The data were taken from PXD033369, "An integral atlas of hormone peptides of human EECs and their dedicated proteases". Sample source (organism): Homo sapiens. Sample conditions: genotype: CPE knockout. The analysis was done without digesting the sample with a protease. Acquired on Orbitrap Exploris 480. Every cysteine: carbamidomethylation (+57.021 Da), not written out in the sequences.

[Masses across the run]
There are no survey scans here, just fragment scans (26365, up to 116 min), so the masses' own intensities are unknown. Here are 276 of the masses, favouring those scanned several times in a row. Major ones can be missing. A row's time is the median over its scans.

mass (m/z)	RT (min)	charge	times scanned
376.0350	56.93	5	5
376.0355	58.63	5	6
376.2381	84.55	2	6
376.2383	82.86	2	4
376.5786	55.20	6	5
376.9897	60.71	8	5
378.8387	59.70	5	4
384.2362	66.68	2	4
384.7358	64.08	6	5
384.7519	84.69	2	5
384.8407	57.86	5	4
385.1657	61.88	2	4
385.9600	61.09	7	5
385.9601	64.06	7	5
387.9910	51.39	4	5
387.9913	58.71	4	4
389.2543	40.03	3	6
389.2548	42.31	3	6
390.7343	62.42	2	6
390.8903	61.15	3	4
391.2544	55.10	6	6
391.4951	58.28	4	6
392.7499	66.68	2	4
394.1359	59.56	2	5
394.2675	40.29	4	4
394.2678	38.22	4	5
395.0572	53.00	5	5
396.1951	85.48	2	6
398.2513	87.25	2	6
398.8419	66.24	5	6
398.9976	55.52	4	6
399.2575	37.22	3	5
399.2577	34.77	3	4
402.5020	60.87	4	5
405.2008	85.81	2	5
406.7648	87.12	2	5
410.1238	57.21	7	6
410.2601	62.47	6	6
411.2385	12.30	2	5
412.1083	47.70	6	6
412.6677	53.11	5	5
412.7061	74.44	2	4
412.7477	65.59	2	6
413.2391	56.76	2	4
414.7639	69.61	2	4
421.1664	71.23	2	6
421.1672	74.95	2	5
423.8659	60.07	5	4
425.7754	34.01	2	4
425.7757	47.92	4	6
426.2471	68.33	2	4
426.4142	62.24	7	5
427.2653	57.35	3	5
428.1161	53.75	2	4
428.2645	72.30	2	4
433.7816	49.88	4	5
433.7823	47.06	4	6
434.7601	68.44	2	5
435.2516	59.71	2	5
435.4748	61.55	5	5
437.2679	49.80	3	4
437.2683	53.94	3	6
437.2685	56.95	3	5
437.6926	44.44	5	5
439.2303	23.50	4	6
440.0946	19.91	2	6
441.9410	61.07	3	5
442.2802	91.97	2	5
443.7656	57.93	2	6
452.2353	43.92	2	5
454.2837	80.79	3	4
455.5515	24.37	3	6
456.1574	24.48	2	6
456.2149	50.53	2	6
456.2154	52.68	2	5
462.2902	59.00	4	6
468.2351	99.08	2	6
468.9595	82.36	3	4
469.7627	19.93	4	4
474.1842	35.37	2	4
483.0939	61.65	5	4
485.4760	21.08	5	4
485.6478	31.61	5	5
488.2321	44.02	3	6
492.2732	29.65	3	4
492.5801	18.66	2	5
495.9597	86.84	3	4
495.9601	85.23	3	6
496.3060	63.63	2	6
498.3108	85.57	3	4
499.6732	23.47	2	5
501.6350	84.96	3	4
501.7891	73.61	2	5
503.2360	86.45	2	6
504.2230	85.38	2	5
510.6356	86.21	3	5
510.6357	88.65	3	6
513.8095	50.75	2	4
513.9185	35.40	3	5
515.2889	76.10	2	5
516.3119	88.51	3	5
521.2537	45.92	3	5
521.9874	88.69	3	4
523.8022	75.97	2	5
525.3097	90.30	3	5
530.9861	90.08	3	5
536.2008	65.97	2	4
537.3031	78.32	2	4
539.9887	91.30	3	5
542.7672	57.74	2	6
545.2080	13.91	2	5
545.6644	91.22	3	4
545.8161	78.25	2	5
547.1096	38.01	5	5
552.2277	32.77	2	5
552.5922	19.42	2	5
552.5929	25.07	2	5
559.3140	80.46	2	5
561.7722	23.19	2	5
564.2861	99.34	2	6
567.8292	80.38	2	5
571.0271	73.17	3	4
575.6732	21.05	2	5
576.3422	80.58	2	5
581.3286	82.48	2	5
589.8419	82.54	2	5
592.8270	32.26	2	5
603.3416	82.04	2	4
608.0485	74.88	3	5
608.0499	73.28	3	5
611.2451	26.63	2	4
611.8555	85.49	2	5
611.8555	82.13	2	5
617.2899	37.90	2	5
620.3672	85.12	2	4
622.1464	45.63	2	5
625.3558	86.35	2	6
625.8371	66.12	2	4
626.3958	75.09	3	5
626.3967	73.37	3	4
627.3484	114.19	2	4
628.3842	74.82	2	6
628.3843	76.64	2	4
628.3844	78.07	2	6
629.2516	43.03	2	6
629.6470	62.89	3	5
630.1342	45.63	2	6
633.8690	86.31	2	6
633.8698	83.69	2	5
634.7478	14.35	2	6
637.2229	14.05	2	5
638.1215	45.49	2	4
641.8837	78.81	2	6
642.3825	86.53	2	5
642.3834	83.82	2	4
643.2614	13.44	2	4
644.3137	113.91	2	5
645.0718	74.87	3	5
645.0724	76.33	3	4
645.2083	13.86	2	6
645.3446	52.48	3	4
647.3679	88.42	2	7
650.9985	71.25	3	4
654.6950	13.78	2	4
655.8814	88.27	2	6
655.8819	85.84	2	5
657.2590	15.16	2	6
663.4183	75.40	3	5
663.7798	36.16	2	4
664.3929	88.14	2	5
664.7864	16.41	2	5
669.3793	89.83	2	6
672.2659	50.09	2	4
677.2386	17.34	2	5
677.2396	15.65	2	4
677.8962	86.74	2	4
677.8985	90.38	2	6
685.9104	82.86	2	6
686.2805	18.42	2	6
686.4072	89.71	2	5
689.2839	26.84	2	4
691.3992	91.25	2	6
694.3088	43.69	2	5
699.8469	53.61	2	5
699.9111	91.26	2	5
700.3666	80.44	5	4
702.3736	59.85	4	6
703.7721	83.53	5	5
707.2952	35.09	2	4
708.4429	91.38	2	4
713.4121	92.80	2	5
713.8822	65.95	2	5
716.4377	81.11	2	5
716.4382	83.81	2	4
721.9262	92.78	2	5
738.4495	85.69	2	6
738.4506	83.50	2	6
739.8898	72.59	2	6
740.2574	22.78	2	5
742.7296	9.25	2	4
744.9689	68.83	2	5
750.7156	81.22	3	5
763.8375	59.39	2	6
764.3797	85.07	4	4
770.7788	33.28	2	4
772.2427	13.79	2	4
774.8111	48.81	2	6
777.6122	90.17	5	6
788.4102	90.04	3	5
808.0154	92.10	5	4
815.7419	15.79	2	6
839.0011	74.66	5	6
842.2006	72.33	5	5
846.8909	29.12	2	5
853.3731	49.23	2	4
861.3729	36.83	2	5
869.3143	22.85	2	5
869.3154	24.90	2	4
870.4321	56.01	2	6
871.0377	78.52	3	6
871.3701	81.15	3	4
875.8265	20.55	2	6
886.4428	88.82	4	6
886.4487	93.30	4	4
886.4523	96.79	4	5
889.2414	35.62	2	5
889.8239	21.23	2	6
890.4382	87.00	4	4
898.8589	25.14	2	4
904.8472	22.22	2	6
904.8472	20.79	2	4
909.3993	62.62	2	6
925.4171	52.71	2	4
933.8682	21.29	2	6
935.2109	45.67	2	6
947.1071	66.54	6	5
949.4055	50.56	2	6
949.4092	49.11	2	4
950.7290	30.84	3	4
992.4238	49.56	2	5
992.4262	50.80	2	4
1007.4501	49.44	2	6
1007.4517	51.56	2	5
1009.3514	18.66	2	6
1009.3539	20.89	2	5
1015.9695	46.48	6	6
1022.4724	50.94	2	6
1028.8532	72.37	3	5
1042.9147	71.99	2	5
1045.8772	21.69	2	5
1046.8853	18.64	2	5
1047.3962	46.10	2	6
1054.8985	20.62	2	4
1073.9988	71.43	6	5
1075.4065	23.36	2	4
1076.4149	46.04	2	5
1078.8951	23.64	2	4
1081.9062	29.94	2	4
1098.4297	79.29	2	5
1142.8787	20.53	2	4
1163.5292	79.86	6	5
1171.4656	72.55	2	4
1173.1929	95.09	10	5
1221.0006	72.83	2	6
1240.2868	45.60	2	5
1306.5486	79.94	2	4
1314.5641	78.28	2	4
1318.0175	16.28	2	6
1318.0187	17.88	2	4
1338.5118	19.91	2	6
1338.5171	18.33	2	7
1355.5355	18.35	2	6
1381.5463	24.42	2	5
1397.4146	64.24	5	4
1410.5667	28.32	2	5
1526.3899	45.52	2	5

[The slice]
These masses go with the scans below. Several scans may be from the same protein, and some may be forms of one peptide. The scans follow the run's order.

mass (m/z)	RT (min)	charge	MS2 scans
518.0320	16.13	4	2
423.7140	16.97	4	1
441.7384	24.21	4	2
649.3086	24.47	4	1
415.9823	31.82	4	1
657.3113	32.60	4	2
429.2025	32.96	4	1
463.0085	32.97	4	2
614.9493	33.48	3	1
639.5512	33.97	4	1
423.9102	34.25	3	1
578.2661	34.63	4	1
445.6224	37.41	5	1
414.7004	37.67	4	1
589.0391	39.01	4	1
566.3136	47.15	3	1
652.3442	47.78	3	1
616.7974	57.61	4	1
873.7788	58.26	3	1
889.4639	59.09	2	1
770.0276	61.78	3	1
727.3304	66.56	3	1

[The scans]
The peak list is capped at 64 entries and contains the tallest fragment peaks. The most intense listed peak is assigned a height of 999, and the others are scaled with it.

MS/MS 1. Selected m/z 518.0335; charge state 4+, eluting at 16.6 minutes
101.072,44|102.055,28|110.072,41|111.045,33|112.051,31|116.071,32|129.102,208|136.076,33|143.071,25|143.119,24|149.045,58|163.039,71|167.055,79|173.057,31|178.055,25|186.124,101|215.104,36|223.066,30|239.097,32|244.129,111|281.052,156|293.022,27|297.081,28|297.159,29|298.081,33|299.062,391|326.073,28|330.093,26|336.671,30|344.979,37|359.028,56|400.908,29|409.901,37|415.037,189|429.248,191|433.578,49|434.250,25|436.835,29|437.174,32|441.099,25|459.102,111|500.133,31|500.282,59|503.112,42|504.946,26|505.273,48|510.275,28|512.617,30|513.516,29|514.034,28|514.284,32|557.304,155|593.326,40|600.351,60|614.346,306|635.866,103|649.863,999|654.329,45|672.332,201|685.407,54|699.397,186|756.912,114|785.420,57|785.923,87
Peptide: IRKGESRSEALAVDGAGKPGA
Estimated probability: 90%
Close rivals: n/a
From: Chromogranin-A (CHGA, P10645)
Identified fragments: E immonium = 102.055, int(DG) = 173.057, int(KG) = 186.124, int(VD) = 215.104, y3 = 244.129, y8^2 = 336.671, b11^3 = 409.901, y5 = 429.248, b12^3 = 433.578, y6 = 500.282, b14^3 = 504.946, y12-17^2 = 505.273, y7 = 557.304, b11^2 = 614.346, b12^2 = 649.863, y8-18 = 654.329, y8 = 672.332, b13^2 = 699.397, b14^2 = 756.912, b15^2 = 785.420, b15^2 M+1 = 785.923

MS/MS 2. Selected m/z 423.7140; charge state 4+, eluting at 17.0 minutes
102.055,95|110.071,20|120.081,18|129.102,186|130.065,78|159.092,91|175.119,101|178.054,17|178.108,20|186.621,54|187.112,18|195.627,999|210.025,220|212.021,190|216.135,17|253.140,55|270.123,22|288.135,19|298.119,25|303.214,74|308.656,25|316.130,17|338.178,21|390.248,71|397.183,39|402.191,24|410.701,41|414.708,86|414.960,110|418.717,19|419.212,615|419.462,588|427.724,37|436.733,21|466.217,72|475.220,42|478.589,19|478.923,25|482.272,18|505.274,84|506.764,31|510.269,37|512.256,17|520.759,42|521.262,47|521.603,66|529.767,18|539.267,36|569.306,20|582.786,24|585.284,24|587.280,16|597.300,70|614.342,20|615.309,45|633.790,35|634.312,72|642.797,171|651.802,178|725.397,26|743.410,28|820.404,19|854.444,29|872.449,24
Peptide: EERLSKEWEDSKR
Estimated probability: 99%
Close rivals: n/a
From: Chromogranin-A (CHGA, P10645)
Identified fragments: a1 = 102.055, W immonium = 159.092, y1 = 175.119, y3-18^2 = 186.621, y3-17^2 = 187.112, y3^2 = 195.627, int(SK) = 216.135, y4^2 = 253.140, int(EW-28) = 288.135, int(EW-18) = 298.119, y2 = 303.214, y5-18^2 = 308.656, int(EW) = 316.130, y3 = 390.248, b3-18 = 397.183, y6-17^2 = 402.191, y6^2 = 410.701, precursor-18^4 = 419.212, precursor-17^4 = 419.462, b7-18^2 = 427.724, b7^2 = 436.733, y7-18^2 = 466.217, y7^2 = 475.220, y11^3 = 478.589, y11^3 M+1 = 478.923, y4 = 505.274, b4-18 = 510.269, b8-18^2 = 520.759, b8-18^2 M+1 = 521.262, y12^3 = 521.603, b8^2 = 529.767, y8^2 = 539.267, y9^2 = 582.786, b9-18^2 = 585.284, b5-18 = 597.300, b5 = 615.309, y5 = 634.312, b10-18^2 = 642.797, b10^2 = 651.802, b6-18 = 725.397, b6 = 743.410, y6 = 820.404, b7-18 = 854.444, b7 = 872.449

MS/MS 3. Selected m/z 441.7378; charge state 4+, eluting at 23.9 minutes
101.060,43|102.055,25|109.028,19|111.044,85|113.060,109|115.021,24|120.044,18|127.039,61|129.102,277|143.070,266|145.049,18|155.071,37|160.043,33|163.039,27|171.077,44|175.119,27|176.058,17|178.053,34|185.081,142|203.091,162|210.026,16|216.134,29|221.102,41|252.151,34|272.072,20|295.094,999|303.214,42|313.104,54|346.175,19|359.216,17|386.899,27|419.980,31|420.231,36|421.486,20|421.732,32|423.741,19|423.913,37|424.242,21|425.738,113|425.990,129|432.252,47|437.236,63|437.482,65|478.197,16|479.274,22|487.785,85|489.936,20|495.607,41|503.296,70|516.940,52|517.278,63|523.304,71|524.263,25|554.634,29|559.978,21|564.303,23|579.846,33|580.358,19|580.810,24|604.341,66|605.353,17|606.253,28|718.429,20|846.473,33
Peptide: SKM(ox)DQLAKELTAEKR
Estimated probability: 99%
Close rivals: n/a
From: Chromogranin-A (CHGA, P10645)
Identified fragments: E immonium = 102.055, y1 = 175.119, b2 = 216.134, y4^2 = 252.151, y2 = 303.214, y6^2 = 359.216, y10^3 = 386.899, y14^4 = 419.980, y14^4 M+1 = 420.231, y7^2 = 423.741, y7^2 M+1 = 424.242, precursor-64^4 = 425.738, precursor-64^4 M+1 = 425.990, y3 = 432.252, precursor-18^4 = 437.236, precursor-17^4 = 437.482, b4 = 478.197, y8-17^2 = 479.274, y8^2 = 487.785, y4 = 503.296, y13^3 = 516.940, y13^3 M+1 = 517.278, y9^2 = 523.304, b9^2 = 524.263, y10^2 = 579.846, y5 = 604.341, b5 = 606.253, y7 = 846.473

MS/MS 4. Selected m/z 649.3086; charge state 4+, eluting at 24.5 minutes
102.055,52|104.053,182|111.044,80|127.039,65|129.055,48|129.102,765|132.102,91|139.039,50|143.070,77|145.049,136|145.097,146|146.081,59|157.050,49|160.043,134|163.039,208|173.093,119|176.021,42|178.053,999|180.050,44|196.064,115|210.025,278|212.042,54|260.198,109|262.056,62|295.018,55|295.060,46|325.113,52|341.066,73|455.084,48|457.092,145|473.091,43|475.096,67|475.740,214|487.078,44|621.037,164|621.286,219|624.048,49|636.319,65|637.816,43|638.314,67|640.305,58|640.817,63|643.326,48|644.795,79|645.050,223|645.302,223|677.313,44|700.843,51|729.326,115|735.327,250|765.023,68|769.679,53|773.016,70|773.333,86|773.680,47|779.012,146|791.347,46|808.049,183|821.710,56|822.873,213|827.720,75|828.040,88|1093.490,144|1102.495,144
Peptide: TAEKRLEGQEEEEDNRDSSMKL
Estimated probability: 90%
Close rivals: n/a
From: Chromogranin-A (CHGA, P10645)
Identified fragments: E immonium = 102.055, M immonium = 104.053, y1 = 132.102, a2 = 145.097, b2 = 173.093, y2 = 260.198, y8^2 = 475.740, y21^4 = 624.048, b11^2 = 636.319, precursor-18^4 = 644.795, precursor-17^4 = 645.050, precursor-17^4 M+1 = 645.302, b17^3 = 677.313, b12^2 = 700.843, b19^3 = 735.327, y19^3 = 765.023, b20^3 = 779.012, y13^2 = 791.347, y20^3 = 808.049, b21^3 = 821.710, b14^2 = 822.873, b19-18^2 = 1093.490, b19^2 = 1102.495

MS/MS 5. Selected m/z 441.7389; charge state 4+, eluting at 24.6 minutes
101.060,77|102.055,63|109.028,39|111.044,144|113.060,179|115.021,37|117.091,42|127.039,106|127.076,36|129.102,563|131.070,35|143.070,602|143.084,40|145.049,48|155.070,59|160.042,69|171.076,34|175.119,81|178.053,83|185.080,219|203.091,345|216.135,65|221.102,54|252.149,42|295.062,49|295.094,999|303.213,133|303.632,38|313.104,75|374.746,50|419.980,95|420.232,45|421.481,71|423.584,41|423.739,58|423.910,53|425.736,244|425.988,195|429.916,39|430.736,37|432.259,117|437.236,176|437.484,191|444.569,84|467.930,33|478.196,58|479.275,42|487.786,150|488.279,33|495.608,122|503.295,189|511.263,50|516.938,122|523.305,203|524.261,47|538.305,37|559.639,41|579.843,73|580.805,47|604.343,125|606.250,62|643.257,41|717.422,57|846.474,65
Same precursor as scan 3. The peaks in common include scan 3's y5, y7, y7^2, y8^2, y9^2, y10^2, y13^3 and y14^4.
Peptide: SKM(ox)DQLAKELTAEKR
Estimated probability: 99%
Close rivals: n/a
From: Chromogranin-A (CHGA, P10645)
Identified fragments: E immonium = 102.055, y1 = 175.119, b2 = 216.135, y4^2 = 252.149, y2 = 303.213, b5^2 = 303.632, y14^4 = 419.980, y14^4 M+1 = 420.232, y7^2 = 423.739, precursor-64^4 = 425.736, precursor-64^4 M+1 = 425.988, y3 = 432.259, precursor-18^4 = 437.236, precursor-17^4 = 437.484, y12^3 = 467.930, b4 = 478.196, y8-17^2 = 479.275, y8^2 = 487.786, y4 = 503.295, y13^3 = 516.938, y9^2 = 523.305, b9^2 = 524.261, y14^3 = 559.639, y10^2 = 579.843, b10^2 = 580.805, y5 = 604.343, b5 = 606.250, y6 = 717.422, y7 = 846.474

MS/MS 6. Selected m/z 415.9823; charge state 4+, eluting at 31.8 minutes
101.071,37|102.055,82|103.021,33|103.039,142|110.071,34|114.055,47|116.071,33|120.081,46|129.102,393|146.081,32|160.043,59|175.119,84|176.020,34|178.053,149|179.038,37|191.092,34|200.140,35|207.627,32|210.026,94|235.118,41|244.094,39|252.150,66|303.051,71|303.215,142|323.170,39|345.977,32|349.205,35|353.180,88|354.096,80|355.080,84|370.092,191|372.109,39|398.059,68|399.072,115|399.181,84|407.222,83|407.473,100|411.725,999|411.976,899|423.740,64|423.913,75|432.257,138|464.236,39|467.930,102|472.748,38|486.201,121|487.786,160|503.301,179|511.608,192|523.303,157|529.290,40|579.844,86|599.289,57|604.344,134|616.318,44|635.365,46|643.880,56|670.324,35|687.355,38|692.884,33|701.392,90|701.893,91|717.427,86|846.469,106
Compared with scan 3, this peptide measures about 103.02 Da lighter. Shared peaks include scan 3's y4, y4^2, y5, y7, y7^2, y8^2, y9^2 and y10^2. Shifted by that mass, divided by the ion's charge: scan 3's b9^2 to 472.748 (b8^2 here).
Peptide: KMDQLAKELTAEKR
Estimated probability: 99%
Close rivals: n/a
From: Chromogranin-A (CHGA, P10645)
Identified fragments: Q immonium = 101.071, E immonium = 102.055, y1 = 175.119, int(AK) = 200.140, y3-18^2 = 207.627, int(DQ) = 244.094, y4^2 = 252.150, y2 = 303.215, y9^3 = 349.205, precursor-17^4 = 411.725, precursor-17^4 M+1 = 411.976, y7^2 = 423.740, y3 = 432.257, b8-17^2 = 464.236, y12^3 = 467.930, b8^2 = 472.748, b4-17 = 486.201, y8^2 = 487.786, y4 = 503.301, y13^3 = 511.608, y9^2 = 523.303, b9^2 = 529.290, y10^2 = 579.844, b5-17 = 599.289, y5 = 604.344, b5 = 616.318, y11-17^2 = 635.365, y11^2 = 643.880, b6-17 = 670.324, b6 = 687.355, y12-17^2 = 692.884, y12^2 = 701.392, y12^2 M+1 = 701.893, y6 = 717.427, y7 = 846.469

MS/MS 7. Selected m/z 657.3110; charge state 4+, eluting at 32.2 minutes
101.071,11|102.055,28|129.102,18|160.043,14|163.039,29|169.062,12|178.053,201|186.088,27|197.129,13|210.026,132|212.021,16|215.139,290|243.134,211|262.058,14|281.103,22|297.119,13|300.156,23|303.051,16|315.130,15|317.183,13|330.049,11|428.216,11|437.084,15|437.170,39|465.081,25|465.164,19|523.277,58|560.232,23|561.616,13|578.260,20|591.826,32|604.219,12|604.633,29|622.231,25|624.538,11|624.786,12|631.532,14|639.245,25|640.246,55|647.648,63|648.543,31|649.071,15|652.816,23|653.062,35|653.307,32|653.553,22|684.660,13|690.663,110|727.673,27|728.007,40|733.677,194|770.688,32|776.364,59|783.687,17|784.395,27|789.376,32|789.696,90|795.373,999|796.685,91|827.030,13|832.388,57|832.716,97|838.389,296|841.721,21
Peptide: LEGQEEEEDNRDSSMKLSFRAR
Estimated probability: 90%
Close rivals: n/a
From: Chromogranin-A (CHGA, P10645)
Identified fragments: Q immonium = 101.071, E immonium = 102.055, int(GQ) = 186.088, a2 = 215.139, b2 = 243.134, int(EGQ-18) = 297.119, b3 = 300.156, int(EGQ) = 315.130, b4 = 428.216, y13^3 = 523.277, y14^3 = 561.616, y10^2 = 591.826, y15^3 = 604.633, y16^3 = 647.648, precursor-18^4 = 652.816, precursor-17^4 = 653.062, precursor-17^4 M+1 = 653.307, precursor-17^4 M+2 = 653.553, y17^3 = 690.663, y18^3 = 733.677, y19^3 = 776.364, y20^3 = 795.373, y21^3 = 838.389

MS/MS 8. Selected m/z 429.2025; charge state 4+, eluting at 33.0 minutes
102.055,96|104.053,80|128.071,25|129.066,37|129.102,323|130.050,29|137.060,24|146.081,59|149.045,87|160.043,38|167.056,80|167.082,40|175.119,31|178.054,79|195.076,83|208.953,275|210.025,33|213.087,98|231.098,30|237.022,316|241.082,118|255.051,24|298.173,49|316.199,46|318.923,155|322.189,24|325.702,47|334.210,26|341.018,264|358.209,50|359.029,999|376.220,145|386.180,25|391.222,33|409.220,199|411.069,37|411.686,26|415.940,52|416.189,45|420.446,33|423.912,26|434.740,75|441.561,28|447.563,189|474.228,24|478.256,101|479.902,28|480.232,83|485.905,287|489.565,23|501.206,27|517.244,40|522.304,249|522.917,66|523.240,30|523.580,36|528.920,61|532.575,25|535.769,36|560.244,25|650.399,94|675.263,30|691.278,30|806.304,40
Peptide: EEDNRDSSMKLSFR
Estimated probability: 99%
Close rivals: n/a
From: Chromogranin-A (CHGA, P10645)
Identified fragments: a1 = 102.055, M immonium = 104.053, y1 = 175.119, a2 = 231.098, b2-18 = 241.082, y2 = 322.189, y5^2 = 325.702, int(DNR) = 386.180, y6^2 = 391.222, y3 = 409.220, y7^2 = 434.740, y11^3 = 447.563, y8^2 = 478.256, y12^3 = 485.905, int(DNRD) = 501.206, y4 = 522.304, y13^3 = 528.920, y9^2 = 535.769, y5 = 650.399

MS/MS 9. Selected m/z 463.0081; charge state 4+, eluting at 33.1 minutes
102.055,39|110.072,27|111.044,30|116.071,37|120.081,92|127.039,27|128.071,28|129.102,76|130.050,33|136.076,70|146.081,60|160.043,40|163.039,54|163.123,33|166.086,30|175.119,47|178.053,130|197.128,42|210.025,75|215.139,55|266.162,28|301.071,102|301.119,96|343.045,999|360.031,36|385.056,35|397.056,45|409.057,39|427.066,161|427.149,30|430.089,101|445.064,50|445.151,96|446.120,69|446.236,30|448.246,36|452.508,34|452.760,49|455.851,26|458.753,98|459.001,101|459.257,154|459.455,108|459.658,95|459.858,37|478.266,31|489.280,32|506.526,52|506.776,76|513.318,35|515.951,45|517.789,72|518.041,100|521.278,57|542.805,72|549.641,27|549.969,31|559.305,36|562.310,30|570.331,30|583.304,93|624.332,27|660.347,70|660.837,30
Peptide: FRARAYGFRGPGPQLR
Estimated probability: 99%
Close rivals: n/a
From: Chromogranin-A (CHGA, P10645)
Identified fragments: F immonium = 120.081, Y immonium = 136.076, y1 = 175.119, b4^2 = 266.162, b12^3 = 446.236, precursor-17^4 = 458.753, precursor-17^4 M+1 = 459.001, y4 = 513.318, y14^3 = 515.951, b14^3 = 521.278, y10^2 = 542.805, y5 = 570.331, b10-17^2 = 583.304, y11^2 = 624.332, b12-17^2 = 660.347

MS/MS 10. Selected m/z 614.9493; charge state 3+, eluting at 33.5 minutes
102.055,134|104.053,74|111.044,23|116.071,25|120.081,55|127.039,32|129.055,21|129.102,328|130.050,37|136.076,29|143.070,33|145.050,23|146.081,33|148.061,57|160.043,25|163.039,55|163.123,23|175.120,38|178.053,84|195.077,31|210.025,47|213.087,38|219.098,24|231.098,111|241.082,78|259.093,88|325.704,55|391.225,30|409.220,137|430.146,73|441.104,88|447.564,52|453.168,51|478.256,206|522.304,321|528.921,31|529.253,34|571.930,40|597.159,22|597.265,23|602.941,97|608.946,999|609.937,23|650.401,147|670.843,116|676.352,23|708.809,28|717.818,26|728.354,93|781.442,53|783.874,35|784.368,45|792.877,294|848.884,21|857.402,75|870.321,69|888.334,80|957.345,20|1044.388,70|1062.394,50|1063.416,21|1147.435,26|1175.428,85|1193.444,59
Compared with scan 8, the neutral mass is about 129.05 Da heavier. Shared peaks include scan 8's y1, y3, y4, y5, y5^2, y6^2, y8^2 and y13^3.
Peptide: EEEDNRDSSMKLSFR
Estimated probability: 99%
Close rivals: n/a
From: Chromogranin-A (CHGA, P10645)
Identified fragments: a1 = 102.055, M immonium = 104.053, F immonium = 120.081, y1 = 175.120, a2 = 231.098, b2-18 = 241.082, b2 = 259.093, y5^2 = 325.704, y6^2 = 391.225, y3 = 409.220, y8^2 = 478.256, y4 = 522.304, y13^3 = 528.921, y13^3 M+1 = 529.253, precursor-18^3 = 608.946, y5 = 650.401, y11^2 = 670.843, b12-18^2 = 708.809, b12^2 = 717.818, y12^2 = 728.354, y6 = 781.442, y13-18^2 = 783.874, y13-17^2 = 784.368, y13^2 = 792.877, y14-17^2 = 848.884, y14^2 = 857.402, b7-18 = 870.321, b7 = 888.334, b8-18 = 957.345, b9-18 = 1044.388, b9 = 1062.394, b10-18 = 1175.428, b10 = 1193.444

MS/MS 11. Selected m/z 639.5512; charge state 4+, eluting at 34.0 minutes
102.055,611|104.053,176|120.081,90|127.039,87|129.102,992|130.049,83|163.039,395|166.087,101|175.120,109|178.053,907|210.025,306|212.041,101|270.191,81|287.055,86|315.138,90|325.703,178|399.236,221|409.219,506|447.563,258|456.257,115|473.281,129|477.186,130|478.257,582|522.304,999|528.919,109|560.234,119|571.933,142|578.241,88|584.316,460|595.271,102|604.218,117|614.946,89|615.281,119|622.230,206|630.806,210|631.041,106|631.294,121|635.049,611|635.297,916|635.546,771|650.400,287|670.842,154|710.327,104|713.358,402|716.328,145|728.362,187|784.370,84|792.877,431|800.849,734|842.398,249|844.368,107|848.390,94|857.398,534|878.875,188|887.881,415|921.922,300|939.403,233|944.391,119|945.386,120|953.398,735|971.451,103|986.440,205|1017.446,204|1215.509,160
Relative to scan 10, the neutral mass is about 712.35 Da heavier. The peaks in common include that scan's y5, y5^2, y8^2, y11^2, y12^2, y13^2, y13^3 and y14^2. Shifted by that mass: that scan's b2 to 971.451 (b8 here).
Peptide: RLEGQEEEEDNRDSSMKLSFR
Estimated probability: 99%
Close rivals: n/a
From: Chromogranin-A (CHGA, P10645)
Identified fragments: E immonium = 102.055, M immonium = 104.053, F immonium = 120.081, y1 = 175.120, b2 = 270.191, y5^2 = 325.703, b3 = 399.236, y3 = 409.219, y11^3 = 447.563, b4 = 456.257, y8^2 = 478.257, y4 = 522.304, y13^3 = 528.919, y14^3 = 571.933, b5 = 584.316, y15^3 = 614.946, y15^3 M+1 = 615.281, precursor-18^4 = 635.049, precursor-17^4 = 635.297, precursor-17^4 M+1 = 635.546, y5 = 650.400, y11^2 = 670.842, b6 = 713.358, b18^3 = 716.328, y12^2 = 728.362, y13-17^2 = 784.370, y13^2 = 792.877, b13^2 = 800.849, b7 = 842.398, b14^2 = 844.368, y14-18^2 = 848.390, y14^2 = 857.398, b15-18^2 = 878.875, b15^2 = 887.881, y15^2 = 921.922, b16-18^2 = 944.391, b16^2 = 953.398, b8 = 971.451, y16^2 = 986.440, b17^2 = 1017.446, b10 = 1215.509

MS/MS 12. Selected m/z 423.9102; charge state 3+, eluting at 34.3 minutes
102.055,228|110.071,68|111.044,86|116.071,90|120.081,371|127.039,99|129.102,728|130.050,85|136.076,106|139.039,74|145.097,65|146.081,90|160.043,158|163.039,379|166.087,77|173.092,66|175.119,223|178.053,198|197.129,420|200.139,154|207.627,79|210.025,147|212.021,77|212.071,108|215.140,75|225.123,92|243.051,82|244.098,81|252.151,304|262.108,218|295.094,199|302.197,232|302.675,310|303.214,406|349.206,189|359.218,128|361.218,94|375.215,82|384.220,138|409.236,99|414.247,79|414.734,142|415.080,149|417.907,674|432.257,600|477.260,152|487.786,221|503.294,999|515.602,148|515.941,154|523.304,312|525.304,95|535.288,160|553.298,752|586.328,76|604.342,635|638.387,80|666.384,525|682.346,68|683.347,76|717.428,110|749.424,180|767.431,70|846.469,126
Relative to scan 6, this peptide measures about 391.19 Da lighter. Shared peaks include scan 6's y4, y4^2, y5, y6, y7, y8^2, y9^2 and y9^3. Shifted by that mass: scan 6's b5 to 225.123 (b2 here).
Peptide: (pyro)-QLAKELTAEKR
Estimated probability: 99%
Close rivals: n/a
From: Chromogranin-A (CHGA, P10645)
Identified fragments: E immonium = 102.055, int(TA-28) = 145.097, int(TA) = 173.092, y1 = 175.119, a2 = 197.129, int(AK) = 200.139, y3-18^2 = 207.627, int(LT) = 215.140, b2 = 225.123, y4^2 = 252.151, y5^2 = 302.675, y2 = 303.214, y9^3 = 349.206, y6^2 = 359.218, b7-18^2 = 375.215, b7^2 = 384.220, y3-18 = 414.247, y7-18^2 = 414.734, precursor-18^3 = 417.907, y3 = 432.257, y8^2 = 487.786, y4 = 503.294, y9^2 = 523.304, a5 = 525.304, b5-18 = 535.288, b5 = 553.298, y5-18 = 586.328, y5 = 604.342, a6 = 638.387, b6 = 666.384, y6 = 717.428, b7-18 = 749.424, b7 = 767.431, y7 = 846.469

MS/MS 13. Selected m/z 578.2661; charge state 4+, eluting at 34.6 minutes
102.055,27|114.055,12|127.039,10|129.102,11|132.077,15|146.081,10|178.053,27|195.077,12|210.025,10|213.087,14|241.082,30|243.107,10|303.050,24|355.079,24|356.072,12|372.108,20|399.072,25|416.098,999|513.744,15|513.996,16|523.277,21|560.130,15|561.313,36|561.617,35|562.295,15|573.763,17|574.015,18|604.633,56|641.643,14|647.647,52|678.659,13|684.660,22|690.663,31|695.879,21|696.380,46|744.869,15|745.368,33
Against scan 7, the neutral mass is about 316.18 Da lighter. Shared peaks include that scan's y13^3, y14^3, y15^3, y16^3 and y17^3.
Peptide: (pyro)-QEEEEDNRDSSMKLSFRAR
Estimated probability: 90%
Close rivals: n/a
From: Chromogranin-A (CHGA, P10645)
Identified fragments: E immonium = 102.055, a2 = 213.087, b2 = 241.082, y13^3 = 523.277, y14^3 = 561.617, precursor-18^4 = 573.763, precursor-17^4 = 574.015, y15^3 = 604.633, y16^3 = 647.647, y17^3 = 690.663

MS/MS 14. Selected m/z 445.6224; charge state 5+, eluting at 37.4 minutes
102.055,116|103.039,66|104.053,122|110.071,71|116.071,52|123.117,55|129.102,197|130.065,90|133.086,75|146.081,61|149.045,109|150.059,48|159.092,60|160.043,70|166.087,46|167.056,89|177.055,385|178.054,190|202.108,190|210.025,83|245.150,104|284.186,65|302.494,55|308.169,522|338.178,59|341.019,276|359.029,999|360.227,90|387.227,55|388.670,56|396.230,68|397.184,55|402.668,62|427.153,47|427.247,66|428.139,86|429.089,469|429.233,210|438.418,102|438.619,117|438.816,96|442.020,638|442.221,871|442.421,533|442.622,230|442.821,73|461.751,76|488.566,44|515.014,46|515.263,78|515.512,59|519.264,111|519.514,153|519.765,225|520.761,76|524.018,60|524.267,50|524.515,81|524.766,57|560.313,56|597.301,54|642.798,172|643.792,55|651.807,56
Against scan 2, this peptide measures about 532.25 Da heavier. Shared peaks include that scan's b10^2. Shifted by that mass, divided by the ion's charge: scan 2's y3^2 to 461.751 (y7^2 here), y4^2 to 519.264 (y8^2 here).
Peptide: EERLSKEWEDSKRWSKM
Estimated probability: 60%
Close rivals: n/a
From: Chromogranin-A (CHGA, P10645), if the peptide is right
Identified fragments: a1 = 102.055, M immonium = 104.053, y1 = 150.059, W immonium = 159.092, y7^3 = 308.169, b3-18 = 397.184, precursor-18^5 = 442.020, precursor-17^5 = 442.221, precursor-17^5 M+1 = 442.421, precursor-17^5 M+2 = 442.622, precursor-17^5 M+3 = 442.821, y7^2 = 461.751, y8^2 = 519.264, b8-18^2 = 520.761, b5-18 = 597.301, b10-18^2 = 642.798, b10^2 = 651.807

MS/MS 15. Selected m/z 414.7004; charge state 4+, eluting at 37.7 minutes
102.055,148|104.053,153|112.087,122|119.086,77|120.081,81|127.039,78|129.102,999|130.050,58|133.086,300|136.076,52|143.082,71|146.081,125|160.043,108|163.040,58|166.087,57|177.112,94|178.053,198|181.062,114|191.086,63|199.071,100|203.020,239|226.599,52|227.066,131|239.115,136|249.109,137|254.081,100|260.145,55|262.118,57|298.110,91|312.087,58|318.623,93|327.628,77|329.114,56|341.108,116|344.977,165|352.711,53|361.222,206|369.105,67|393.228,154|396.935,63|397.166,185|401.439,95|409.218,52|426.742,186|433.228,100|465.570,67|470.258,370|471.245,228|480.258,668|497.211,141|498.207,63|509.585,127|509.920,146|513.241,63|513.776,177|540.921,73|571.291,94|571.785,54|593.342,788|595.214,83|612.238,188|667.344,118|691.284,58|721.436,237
Peptide: EDNRDSSMKLSFRA
Estimated probability: 99%
Close rivals: n/a
From: Chromogranin-A (CHGA, P10645)
Identified fragments: a1 = 102.055, M immonium = 104.053, R-17 immonium = 112.087, F immonium = 120.081, b2-18 = 227.066, b4-18^2 = 249.109, int(MK) = 260.145, b3-18 = 341.108, y6-17^2 = 352.711, y6^2 = 361.222, y3 = 393.228, y7^2 = 426.742, y11^3 = 433.228, y8^2 = 470.258, y12^3 = 471.245, y4 = 480.258, b4-18 = 497.211, y13^3 = 509.585, y13^3 M+1 = 509.920, y9^2 = 513.776, y10^2 = 571.291, y5 = 593.342, b5-18 = 612.238, y6 = 721.436

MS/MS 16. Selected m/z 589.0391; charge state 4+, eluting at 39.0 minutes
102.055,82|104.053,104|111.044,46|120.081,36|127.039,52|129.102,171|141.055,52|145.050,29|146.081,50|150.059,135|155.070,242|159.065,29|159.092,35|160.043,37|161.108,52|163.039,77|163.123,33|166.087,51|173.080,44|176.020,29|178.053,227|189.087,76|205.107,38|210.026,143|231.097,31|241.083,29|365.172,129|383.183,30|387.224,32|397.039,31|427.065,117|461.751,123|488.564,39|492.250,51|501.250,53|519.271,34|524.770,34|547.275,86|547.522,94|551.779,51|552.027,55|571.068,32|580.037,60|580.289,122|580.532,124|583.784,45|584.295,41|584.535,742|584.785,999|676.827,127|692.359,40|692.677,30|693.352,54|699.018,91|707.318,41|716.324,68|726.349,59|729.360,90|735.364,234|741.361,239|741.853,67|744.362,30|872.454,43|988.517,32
Peptide: EEERLSKEWEDSKRWSKM
Estimated probability: 99%
Close rivals: n/a
From: Chromogranin-A (CHGA, P10645)
Identified fragments: a1 = 102.055, M immonium = 104.053, y1 = 150.059, W immonium = 159.092, a2 = 231.097, b2-18 = 241.083, y7^2 = 461.751, b8-18^2 = 492.250, b8^2 = 501.250, y9^2 = 583.784, precursor-18^4 = 584.535, precursor-17^4 = 584.785, y10^2 = 676.827, y16^3 = 699.018, b11-18^2 = 707.318, b11^2 = 716.324, b6-18 = 726.349, b17^3 = 735.364, b6 = 744.362, b7 = 872.454

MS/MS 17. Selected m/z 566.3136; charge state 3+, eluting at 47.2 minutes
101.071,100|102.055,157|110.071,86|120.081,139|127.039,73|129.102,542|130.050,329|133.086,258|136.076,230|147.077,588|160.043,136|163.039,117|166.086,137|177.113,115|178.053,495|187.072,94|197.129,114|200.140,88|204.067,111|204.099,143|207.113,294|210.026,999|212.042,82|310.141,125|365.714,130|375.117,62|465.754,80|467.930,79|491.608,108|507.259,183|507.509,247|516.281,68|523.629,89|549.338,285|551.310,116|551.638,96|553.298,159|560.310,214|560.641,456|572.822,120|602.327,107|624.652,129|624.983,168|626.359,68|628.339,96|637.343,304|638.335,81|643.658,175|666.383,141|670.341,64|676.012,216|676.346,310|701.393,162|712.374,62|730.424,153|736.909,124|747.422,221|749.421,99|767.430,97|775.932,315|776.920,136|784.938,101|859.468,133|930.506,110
Against scan 12, this peptide measures about 427.21 Da heavier. Shared peaks include scan 12's b5, b6 and b7. Shifted by that mass, divided by the ion's charge: scan 12's y1 to 602.327 (y5 here), y2 to 730.424 (y6 here), y3 to 859.468 (y7 here), y4 to 930.506 (y8 here), y4^2 to 465.754 (y8^2 here).
Peptide: (pyro)-QLAKELTAEKRLEGQ
Estimated probability: 99%
Close rivals: n/a
From: Chromogranin-A (CHGA, P10645)
Identified fragments: Q immonium = 101.071, E immonium = 102.055, y1-17 = 130.050, y1 = 147.077, y2-17 = 187.072, a2 = 197.129, int(AK) = 200.140, y2 = 204.099, b2-18 = 207.113, y6^2 = 365.714, y8^2 = 465.754, y12^3 = 467.930, y13^3 = 491.608, y9^2 = 516.281, b5 = 553.298, precursor-18^3 = 560.310, precursor-17^3 = 560.641, y10^2 = 572.822, y5 = 602.327, b11^2 = 626.359, y11-18^2 = 628.339, y11^2 = 637.343, b6 = 666.383, y12^2 = 701.393, y6 = 730.424, y13^2 = 736.909, b13^2 = 747.422, b7-18 = 749.421, b7 = 767.430, b14^2 = 775.932, y14-17^2 = 784.938, y7 = 859.468, y8 = 930.506

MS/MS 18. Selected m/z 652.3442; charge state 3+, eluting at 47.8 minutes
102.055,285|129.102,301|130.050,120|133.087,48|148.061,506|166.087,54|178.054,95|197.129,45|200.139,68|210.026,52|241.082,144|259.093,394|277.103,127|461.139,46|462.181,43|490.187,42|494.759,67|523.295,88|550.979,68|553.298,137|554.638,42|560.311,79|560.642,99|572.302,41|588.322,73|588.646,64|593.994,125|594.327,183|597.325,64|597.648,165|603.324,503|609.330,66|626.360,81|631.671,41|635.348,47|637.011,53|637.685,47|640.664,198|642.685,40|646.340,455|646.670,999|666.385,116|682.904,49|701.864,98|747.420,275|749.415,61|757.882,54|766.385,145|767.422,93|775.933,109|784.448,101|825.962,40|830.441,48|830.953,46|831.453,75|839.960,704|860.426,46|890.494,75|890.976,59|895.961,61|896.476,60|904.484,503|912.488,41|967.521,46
Relative to scan 17, this peptide measures about 258.09 Da heavier. Shared peaks include that scan's b5, b6, b7, b11^2, b13^2 and b14^2. Shifted by that mass, divided by the ion's charge: scan 17's y2 to 462.181 (y4 here), y6^2 to 494.759 (y8^2 here), y10^2 to 701.864 (y12^2 here), y11^2 to 766.385 (y13^2 here), y12^2 to 830.441 (y14^2 here).
Peptide: (pyro)-QLAKELTAEKRLEGQEE
Estimated probability: 99%
Close rivals: n/a
From: Chromogranin-A (CHGA, P10645)
Identified fragments: E immonium = 102.055, y1-18 = 130.050, y1 = 148.061, a2 = 197.129, int(AK) = 200.139, y2-18 = 259.093, y2 = 277.103, y4 = 462.181, y8^2 = 494.759, b5 = 553.298, b11^2 = 626.360, precursor-18^3 = 646.340, precursor-17^3 = 646.670, b6 = 666.385, b12^2 = 682.904, y12^2 = 701.864, b13^2 = 747.420, b7-18 = 749.415, y13-17^2 = 757.882, y13^2 = 766.385, b7 = 767.422, b14^2 = 775.933, y14^2 = 830.441, b15-18^2 = 830.953, b15-17^2 = 831.453, b15^2 = 839.960, b16-17^2 = 895.961, b16^2 = 904.484, b9 = 967.521

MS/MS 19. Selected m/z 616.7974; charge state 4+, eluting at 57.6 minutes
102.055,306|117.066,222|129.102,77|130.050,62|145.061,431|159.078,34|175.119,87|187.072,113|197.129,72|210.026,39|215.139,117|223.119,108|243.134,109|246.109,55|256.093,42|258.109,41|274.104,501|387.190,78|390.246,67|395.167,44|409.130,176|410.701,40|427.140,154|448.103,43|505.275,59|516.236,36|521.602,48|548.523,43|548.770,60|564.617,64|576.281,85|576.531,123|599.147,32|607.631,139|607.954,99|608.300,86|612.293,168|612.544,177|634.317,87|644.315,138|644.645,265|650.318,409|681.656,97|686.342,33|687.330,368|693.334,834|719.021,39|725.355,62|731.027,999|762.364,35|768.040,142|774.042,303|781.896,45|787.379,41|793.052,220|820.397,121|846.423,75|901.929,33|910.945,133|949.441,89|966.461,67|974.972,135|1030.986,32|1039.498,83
Compared with scan 2, the neutral mass is about 772.33 Da heavier. Shared peaks include that scan's y1, y3, y4, y5, y6, y6^2 and y12^3.
Peptide: SGELEQEEERLSKEWEDSKR
Estimated probability: 99%
Close rivals: n/a
From: Chromogranin-A (CHGA, P10645)
Identified fragments: E immonium = 102.055, a2 = 117.066, b2 = 145.061, int(GE-28) = 159.078, y1 = 175.119, int(GE) = 187.072, int(EL-28) = 215.139, int(EL) = 243.134, a3 = 246.109, b3-18 = 256.093, int(EQ) = 258.109, b3 = 274.104, b4 = 387.190, y3 = 390.246, y6^2 = 410.701, y4 = 505.275, b5 = 516.236, y12^3 = 521.602, y17^4 = 548.523, y17^4 M+1 = 548.770, y13^3 = 564.617, y14^3 = 607.631, precursor-18^4 = 612.293, precursor-17^4 = 612.544, y5 = 634.317, y15^3 = 650.318, y16^3 = 693.334, y17^3 = 731.027, y18^3 = 774.042, y12^2 = 781.896, y19^3 = 793.052, y6 = 820.397, y13^2 = 846.423, y14^2 = 910.945, y7 = 949.441, y15-17^2 = 966.461, y15^2 = 974.972, y16-17^2 = 1030.986, y16^2 = 1039.498

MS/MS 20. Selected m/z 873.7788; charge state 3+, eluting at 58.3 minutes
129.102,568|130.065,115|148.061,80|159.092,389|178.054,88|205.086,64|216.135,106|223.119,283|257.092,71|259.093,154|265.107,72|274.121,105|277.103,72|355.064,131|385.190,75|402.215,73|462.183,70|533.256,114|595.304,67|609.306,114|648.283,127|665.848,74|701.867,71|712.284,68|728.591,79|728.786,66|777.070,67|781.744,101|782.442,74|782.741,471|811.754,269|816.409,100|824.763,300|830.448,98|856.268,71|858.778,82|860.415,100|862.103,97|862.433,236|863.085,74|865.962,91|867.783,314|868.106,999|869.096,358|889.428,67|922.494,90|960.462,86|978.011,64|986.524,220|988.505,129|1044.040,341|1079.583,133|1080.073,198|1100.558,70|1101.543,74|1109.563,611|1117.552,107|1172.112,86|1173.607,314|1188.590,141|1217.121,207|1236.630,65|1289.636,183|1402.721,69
Compared with scan 18, the neutral mass is about 664.30 Da heavier. The peaks in common include scan 18's y1, y2, y4 and y12^2. Moved by the same mass, divided by the ion's charge: scan 18's b13^2 to 1079.583 (b18^2 here), b15^2 to 1172.112 (b20^2 here), b16^2 to 1236.630 (b21^2 here).
Peptide: WSKMDQLAKELTAEKRLEGQEE
Estimated probability: 99%
Close rivals: n/a
From: Chromogranin-A (CHGA, P10645)
Identified fragments: y1 = 148.061, W immonium = 159.092, int(SK) = 216.135, y2-18 = 259.093, b2 = 274.121, y2 = 277.103, b3-17 = 385.190, b3 = 402.215, y4 = 462.183, b4 = 533.256, b10^2 = 609.306, b5 = 648.283, b11^2 = 665.848, y12^2 = 701.867, y20^3 = 782.741, y21^3 = 811.754, b14^2 = 816.409, y7 = 860.415, y15^2 = 865.962, precursor-18^3 = 867.783, precursor-17^3 = 868.106, b7 = 889.428, y16^2 = 922.494, b8 = 960.462, y17-17^2 = 978.011, y17^2 = 986.524, y8 = 988.505, y18^2 = 1044.040, b18^2 = 1079.583, y19-18^2 = 1100.558, y19^2 = 1109.563, y9 = 1117.552, b20^2 = 1172.112, y20^2 = 1173.607, y10 = 1188.590, y21^2 = 1217.121, b21^2 = 1236.630, y11 = 1289.636, y12 = 1402.721

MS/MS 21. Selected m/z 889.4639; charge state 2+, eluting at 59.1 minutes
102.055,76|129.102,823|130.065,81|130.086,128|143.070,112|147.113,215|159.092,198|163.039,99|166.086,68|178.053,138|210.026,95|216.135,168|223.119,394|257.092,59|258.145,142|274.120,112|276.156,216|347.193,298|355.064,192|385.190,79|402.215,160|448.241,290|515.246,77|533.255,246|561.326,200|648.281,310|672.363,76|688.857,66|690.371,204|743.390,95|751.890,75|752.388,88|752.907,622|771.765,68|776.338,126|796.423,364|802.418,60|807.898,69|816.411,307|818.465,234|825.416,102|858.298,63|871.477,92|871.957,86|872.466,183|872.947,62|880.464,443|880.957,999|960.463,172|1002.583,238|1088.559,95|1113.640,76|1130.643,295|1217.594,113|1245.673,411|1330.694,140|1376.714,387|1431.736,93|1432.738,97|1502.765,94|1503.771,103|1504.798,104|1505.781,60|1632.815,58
Against scan 20, the neutral mass is about 841.40 Da lighter. The peaks in common include that scan's b2, b3, b4, b5, b8 and b14^2. Shifted by that mass, divided by the ion's charge: that scan's y9 to 276.156 (y2 here), y10 to 347.193 (y3 here), y11 to 448.241 (y4 here), y12 to 561.326 (y5 here), y19^2 to 688.857 (y12^2 here).
Peptide: WSKMDQLAKELTAEK
Estimated probability: 99%
Close rivals: n/a
From: Chromogranin-A (CHGA, P10645)
Identified fragments: E immonium = 102.055, y1-18 = 129.102, y1-17 = 130.086, y1 = 147.113, W immonium = 159.092, int(SK) = 216.135, y2-18 = 258.145, b2 = 274.120, y2 = 276.156, y3 = 347.193, b3-17 = 385.190, b3 = 402.215, y4 = 448.241, b4-18 = 515.246, b4 = 533.255, y5 = 561.326, b5 = 648.281, y6-18 = 672.363, y12^2 = 688.857, y6 = 690.371, b13^2 = 751.890, b13^2 M+1 = 752.388, y13^2 = 752.907, b6 = 776.338, y14^2 = 796.423, b14-17^2 = 807.898, b14^2 = 816.411, y7 = 818.465, y8-17 = 872.466, precursor-18^2 = 880.464, precursor-17^2 = 880.957, b8 = 960.463, y9 = 1002.583, b9 = 1088.559, y10 = 1130.643, b10 = 1217.594, y11 = 1245.673, b11 = 1330.694, y12 = 1376.714, b12 = 1431.736, b12 M+1 = 1432.738, b13 = 1502.765, b13 M+1 = 1503.771, y13 = 1504.798

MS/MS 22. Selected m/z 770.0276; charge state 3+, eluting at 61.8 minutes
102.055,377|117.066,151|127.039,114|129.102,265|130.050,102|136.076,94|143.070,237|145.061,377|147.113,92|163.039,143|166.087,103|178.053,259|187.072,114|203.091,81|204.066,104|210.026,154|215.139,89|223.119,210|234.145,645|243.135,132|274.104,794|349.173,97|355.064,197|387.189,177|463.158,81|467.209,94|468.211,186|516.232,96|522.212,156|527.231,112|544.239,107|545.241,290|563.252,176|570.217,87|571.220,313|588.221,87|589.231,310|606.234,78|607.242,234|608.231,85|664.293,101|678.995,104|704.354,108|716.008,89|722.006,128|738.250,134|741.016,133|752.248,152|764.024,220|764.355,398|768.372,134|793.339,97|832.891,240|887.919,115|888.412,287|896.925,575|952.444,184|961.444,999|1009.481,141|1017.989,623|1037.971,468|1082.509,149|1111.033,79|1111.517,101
Against scan 19, this peptide measures about 156.10 Da lighter. Shared peaks include scan 19's b2, b3, b4 and b5. Shifted by that mass, divided by the ion's charge: that scan's y3 to 234.145 (y2 here), y4 to 349.173 (y3 here), y6 to 664.293 (y5 here), y7 to 793.339 (y6 here), y13^2 to 768.372 (y12^2 here).
Peptide: SGELEQEEERLSKEWEDSK
Estimated probability: 99%
Close rivals: n/a
From: Chromogranin-A (CHGA, P10645)
Identified fragments: E immonium = 102.055, a2 = 117.066, y1-18 = 129.102, b2 = 145.061, y1 = 147.113, y3-18^2 = 166.087, int(GE) = 187.072, int(EL-28) = 215.139, y2 = 234.145, int(EL) = 243.135, b3 = 274.104, y3 = 349.173, b4 = 387.189, b5 = 516.232, int(EEER) = 544.239, y5 = 664.293, y16^3 = 678.995, y17^3 = 722.006, y18^3 = 741.016, precursor-18^3 = 764.024, precursor-17^3 = 764.355, y12^2 = 768.372, y6 = 793.339, y13^2 = 832.891, y14-18^2 = 887.919, y14-17^2 = 888.412, y14^2 = 896.925, y15-18^2 = 952.444, y15^2 = 961.444, y16-17^2 = 1009.481, y16^2 = 1017.989, b17^2 = 1037.971, y17^2 = 1082.509

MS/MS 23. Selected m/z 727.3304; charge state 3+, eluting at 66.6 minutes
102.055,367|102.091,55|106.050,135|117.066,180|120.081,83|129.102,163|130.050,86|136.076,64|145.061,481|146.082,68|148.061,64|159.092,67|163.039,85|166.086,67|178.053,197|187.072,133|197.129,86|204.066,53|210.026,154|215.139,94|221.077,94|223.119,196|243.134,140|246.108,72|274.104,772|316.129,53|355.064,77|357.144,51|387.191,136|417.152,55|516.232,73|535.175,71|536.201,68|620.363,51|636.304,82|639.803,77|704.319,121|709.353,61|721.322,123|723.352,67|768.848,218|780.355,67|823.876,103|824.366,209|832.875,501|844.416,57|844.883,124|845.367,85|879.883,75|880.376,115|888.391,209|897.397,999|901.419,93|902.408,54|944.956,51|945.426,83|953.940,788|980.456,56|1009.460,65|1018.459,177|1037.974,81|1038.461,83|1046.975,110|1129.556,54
Compared with scan 22, this peptide measures about 128.09 Da lighter. Shared peaks include scan 22's b2, b3, b4, b5 and b17^2. Moved by the same mass, divided by the ion's charge: that scan's y2 to 106.050 (y1 here), y3 to 221.077 (y2 here), y5 to 536.201 (y4 here), y12^2 to 704.319 (y11^2 here), y13^2 to 768.848 (y12^2 here).
Peptide: SGELEQEEERLSKEWEDS
Estimated probability: 99%
Close rivals: n/a
From: Chromogranin-A (CHGA, P10645)
Identified fragments: E immonium = 102.055, y1 = 106.050, a2 = 117.066, b2 = 145.061, W immonium = 159.092, int(GE) = 187.072, int(EL-28) = 215.139, y2 = 221.077, int(EL) = 243.134, a3 = 246.108, b3 = 274.104, int(EW) = 316.129, b4 = 387.191, b5 = 516.232, y4 = 536.201, y10^2 = 639.803, y11^2 = 704.319, precursor-18^3 = 721.322, y12^2 = 768.848, y13-18^2 = 823.876, y13-17^2 = 824.366, y13^2 = 832.875, y7 = 880.376, y14-18^2 = 888.391, y14^2 = 897.397, y15-17^2 = 945.426, y15^2 = 953.940, b16^2 = 980.456, y16-18^2 = 1009.460, y16^2 = 1018.459, b17^2 = 1037.974, y17-17^2 = 1038.461, y17^2 = 1046.975

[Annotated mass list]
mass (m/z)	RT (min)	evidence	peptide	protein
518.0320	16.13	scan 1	IRKGESRSEALAVDGAGKPGA	CHGA
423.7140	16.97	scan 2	EERLSKEWEDSKR	CHGA
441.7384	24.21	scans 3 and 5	SKM(ox)DQLAKELTAEKR	CHGA
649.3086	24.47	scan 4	TAEKRLEGQEEEEDNRDSSMKL	CHGA
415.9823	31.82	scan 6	KMDQLAKELTAEKR	CHGA
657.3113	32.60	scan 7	LEGQEEEEDNRDSSMKLSFRAR	CHGA
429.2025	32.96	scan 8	EEDNRDSSMKLSFR	CHGA
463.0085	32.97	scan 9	FRARAYGFRGPGPQLR	CHGA
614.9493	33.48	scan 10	EEEDNRDSSMKLSFR	CHGA
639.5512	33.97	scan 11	RLEGQEEEEDNRDSSMKLSFR	CHGA
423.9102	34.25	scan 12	(pyro)-QLAKELTAEKR	CHGA
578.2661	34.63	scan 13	(pyro)-QEEEEDNRDSSMKLSFRAR	CHGA
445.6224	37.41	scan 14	EERLSKEWEDSKRWSKM (uncertain)	CHGA, if the peptide is right
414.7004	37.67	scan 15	EDNRDSSMKLSFRA	CHGA
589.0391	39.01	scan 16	EEERLSKEWEDSKRWSKM	CHGA
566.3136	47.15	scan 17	(pyro)-QLAKELTAEKRLEGQ	CHGA
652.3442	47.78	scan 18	(pyro)-QLAKELTAEKRLEGQEE	CHGA
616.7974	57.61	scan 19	SGELEQEEERLSKEWEDSKR	CHGA
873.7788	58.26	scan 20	WSKMDQLAKELTAEKRLEGQEE	CHGA
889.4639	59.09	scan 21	WSKMDQLAKELTAEK	CHGA
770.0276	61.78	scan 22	SGELEQEEERLSKEWEDSK	CHGA
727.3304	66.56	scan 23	SGELEQEEERLSKEWEDS	CHGA

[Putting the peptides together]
- Scans 1, 2, 3, 4, 5, 6, 7, 8, 9, 10, 11, 12, 13, 15, 16, 17, 18, 19, 20, 21, 22 and 23: 21 peptides of Chromogranin-A (CHGA, P10645). These scans cover residues 265-285 and 322-391 of its 457 residues. Scan 14 may belong here too.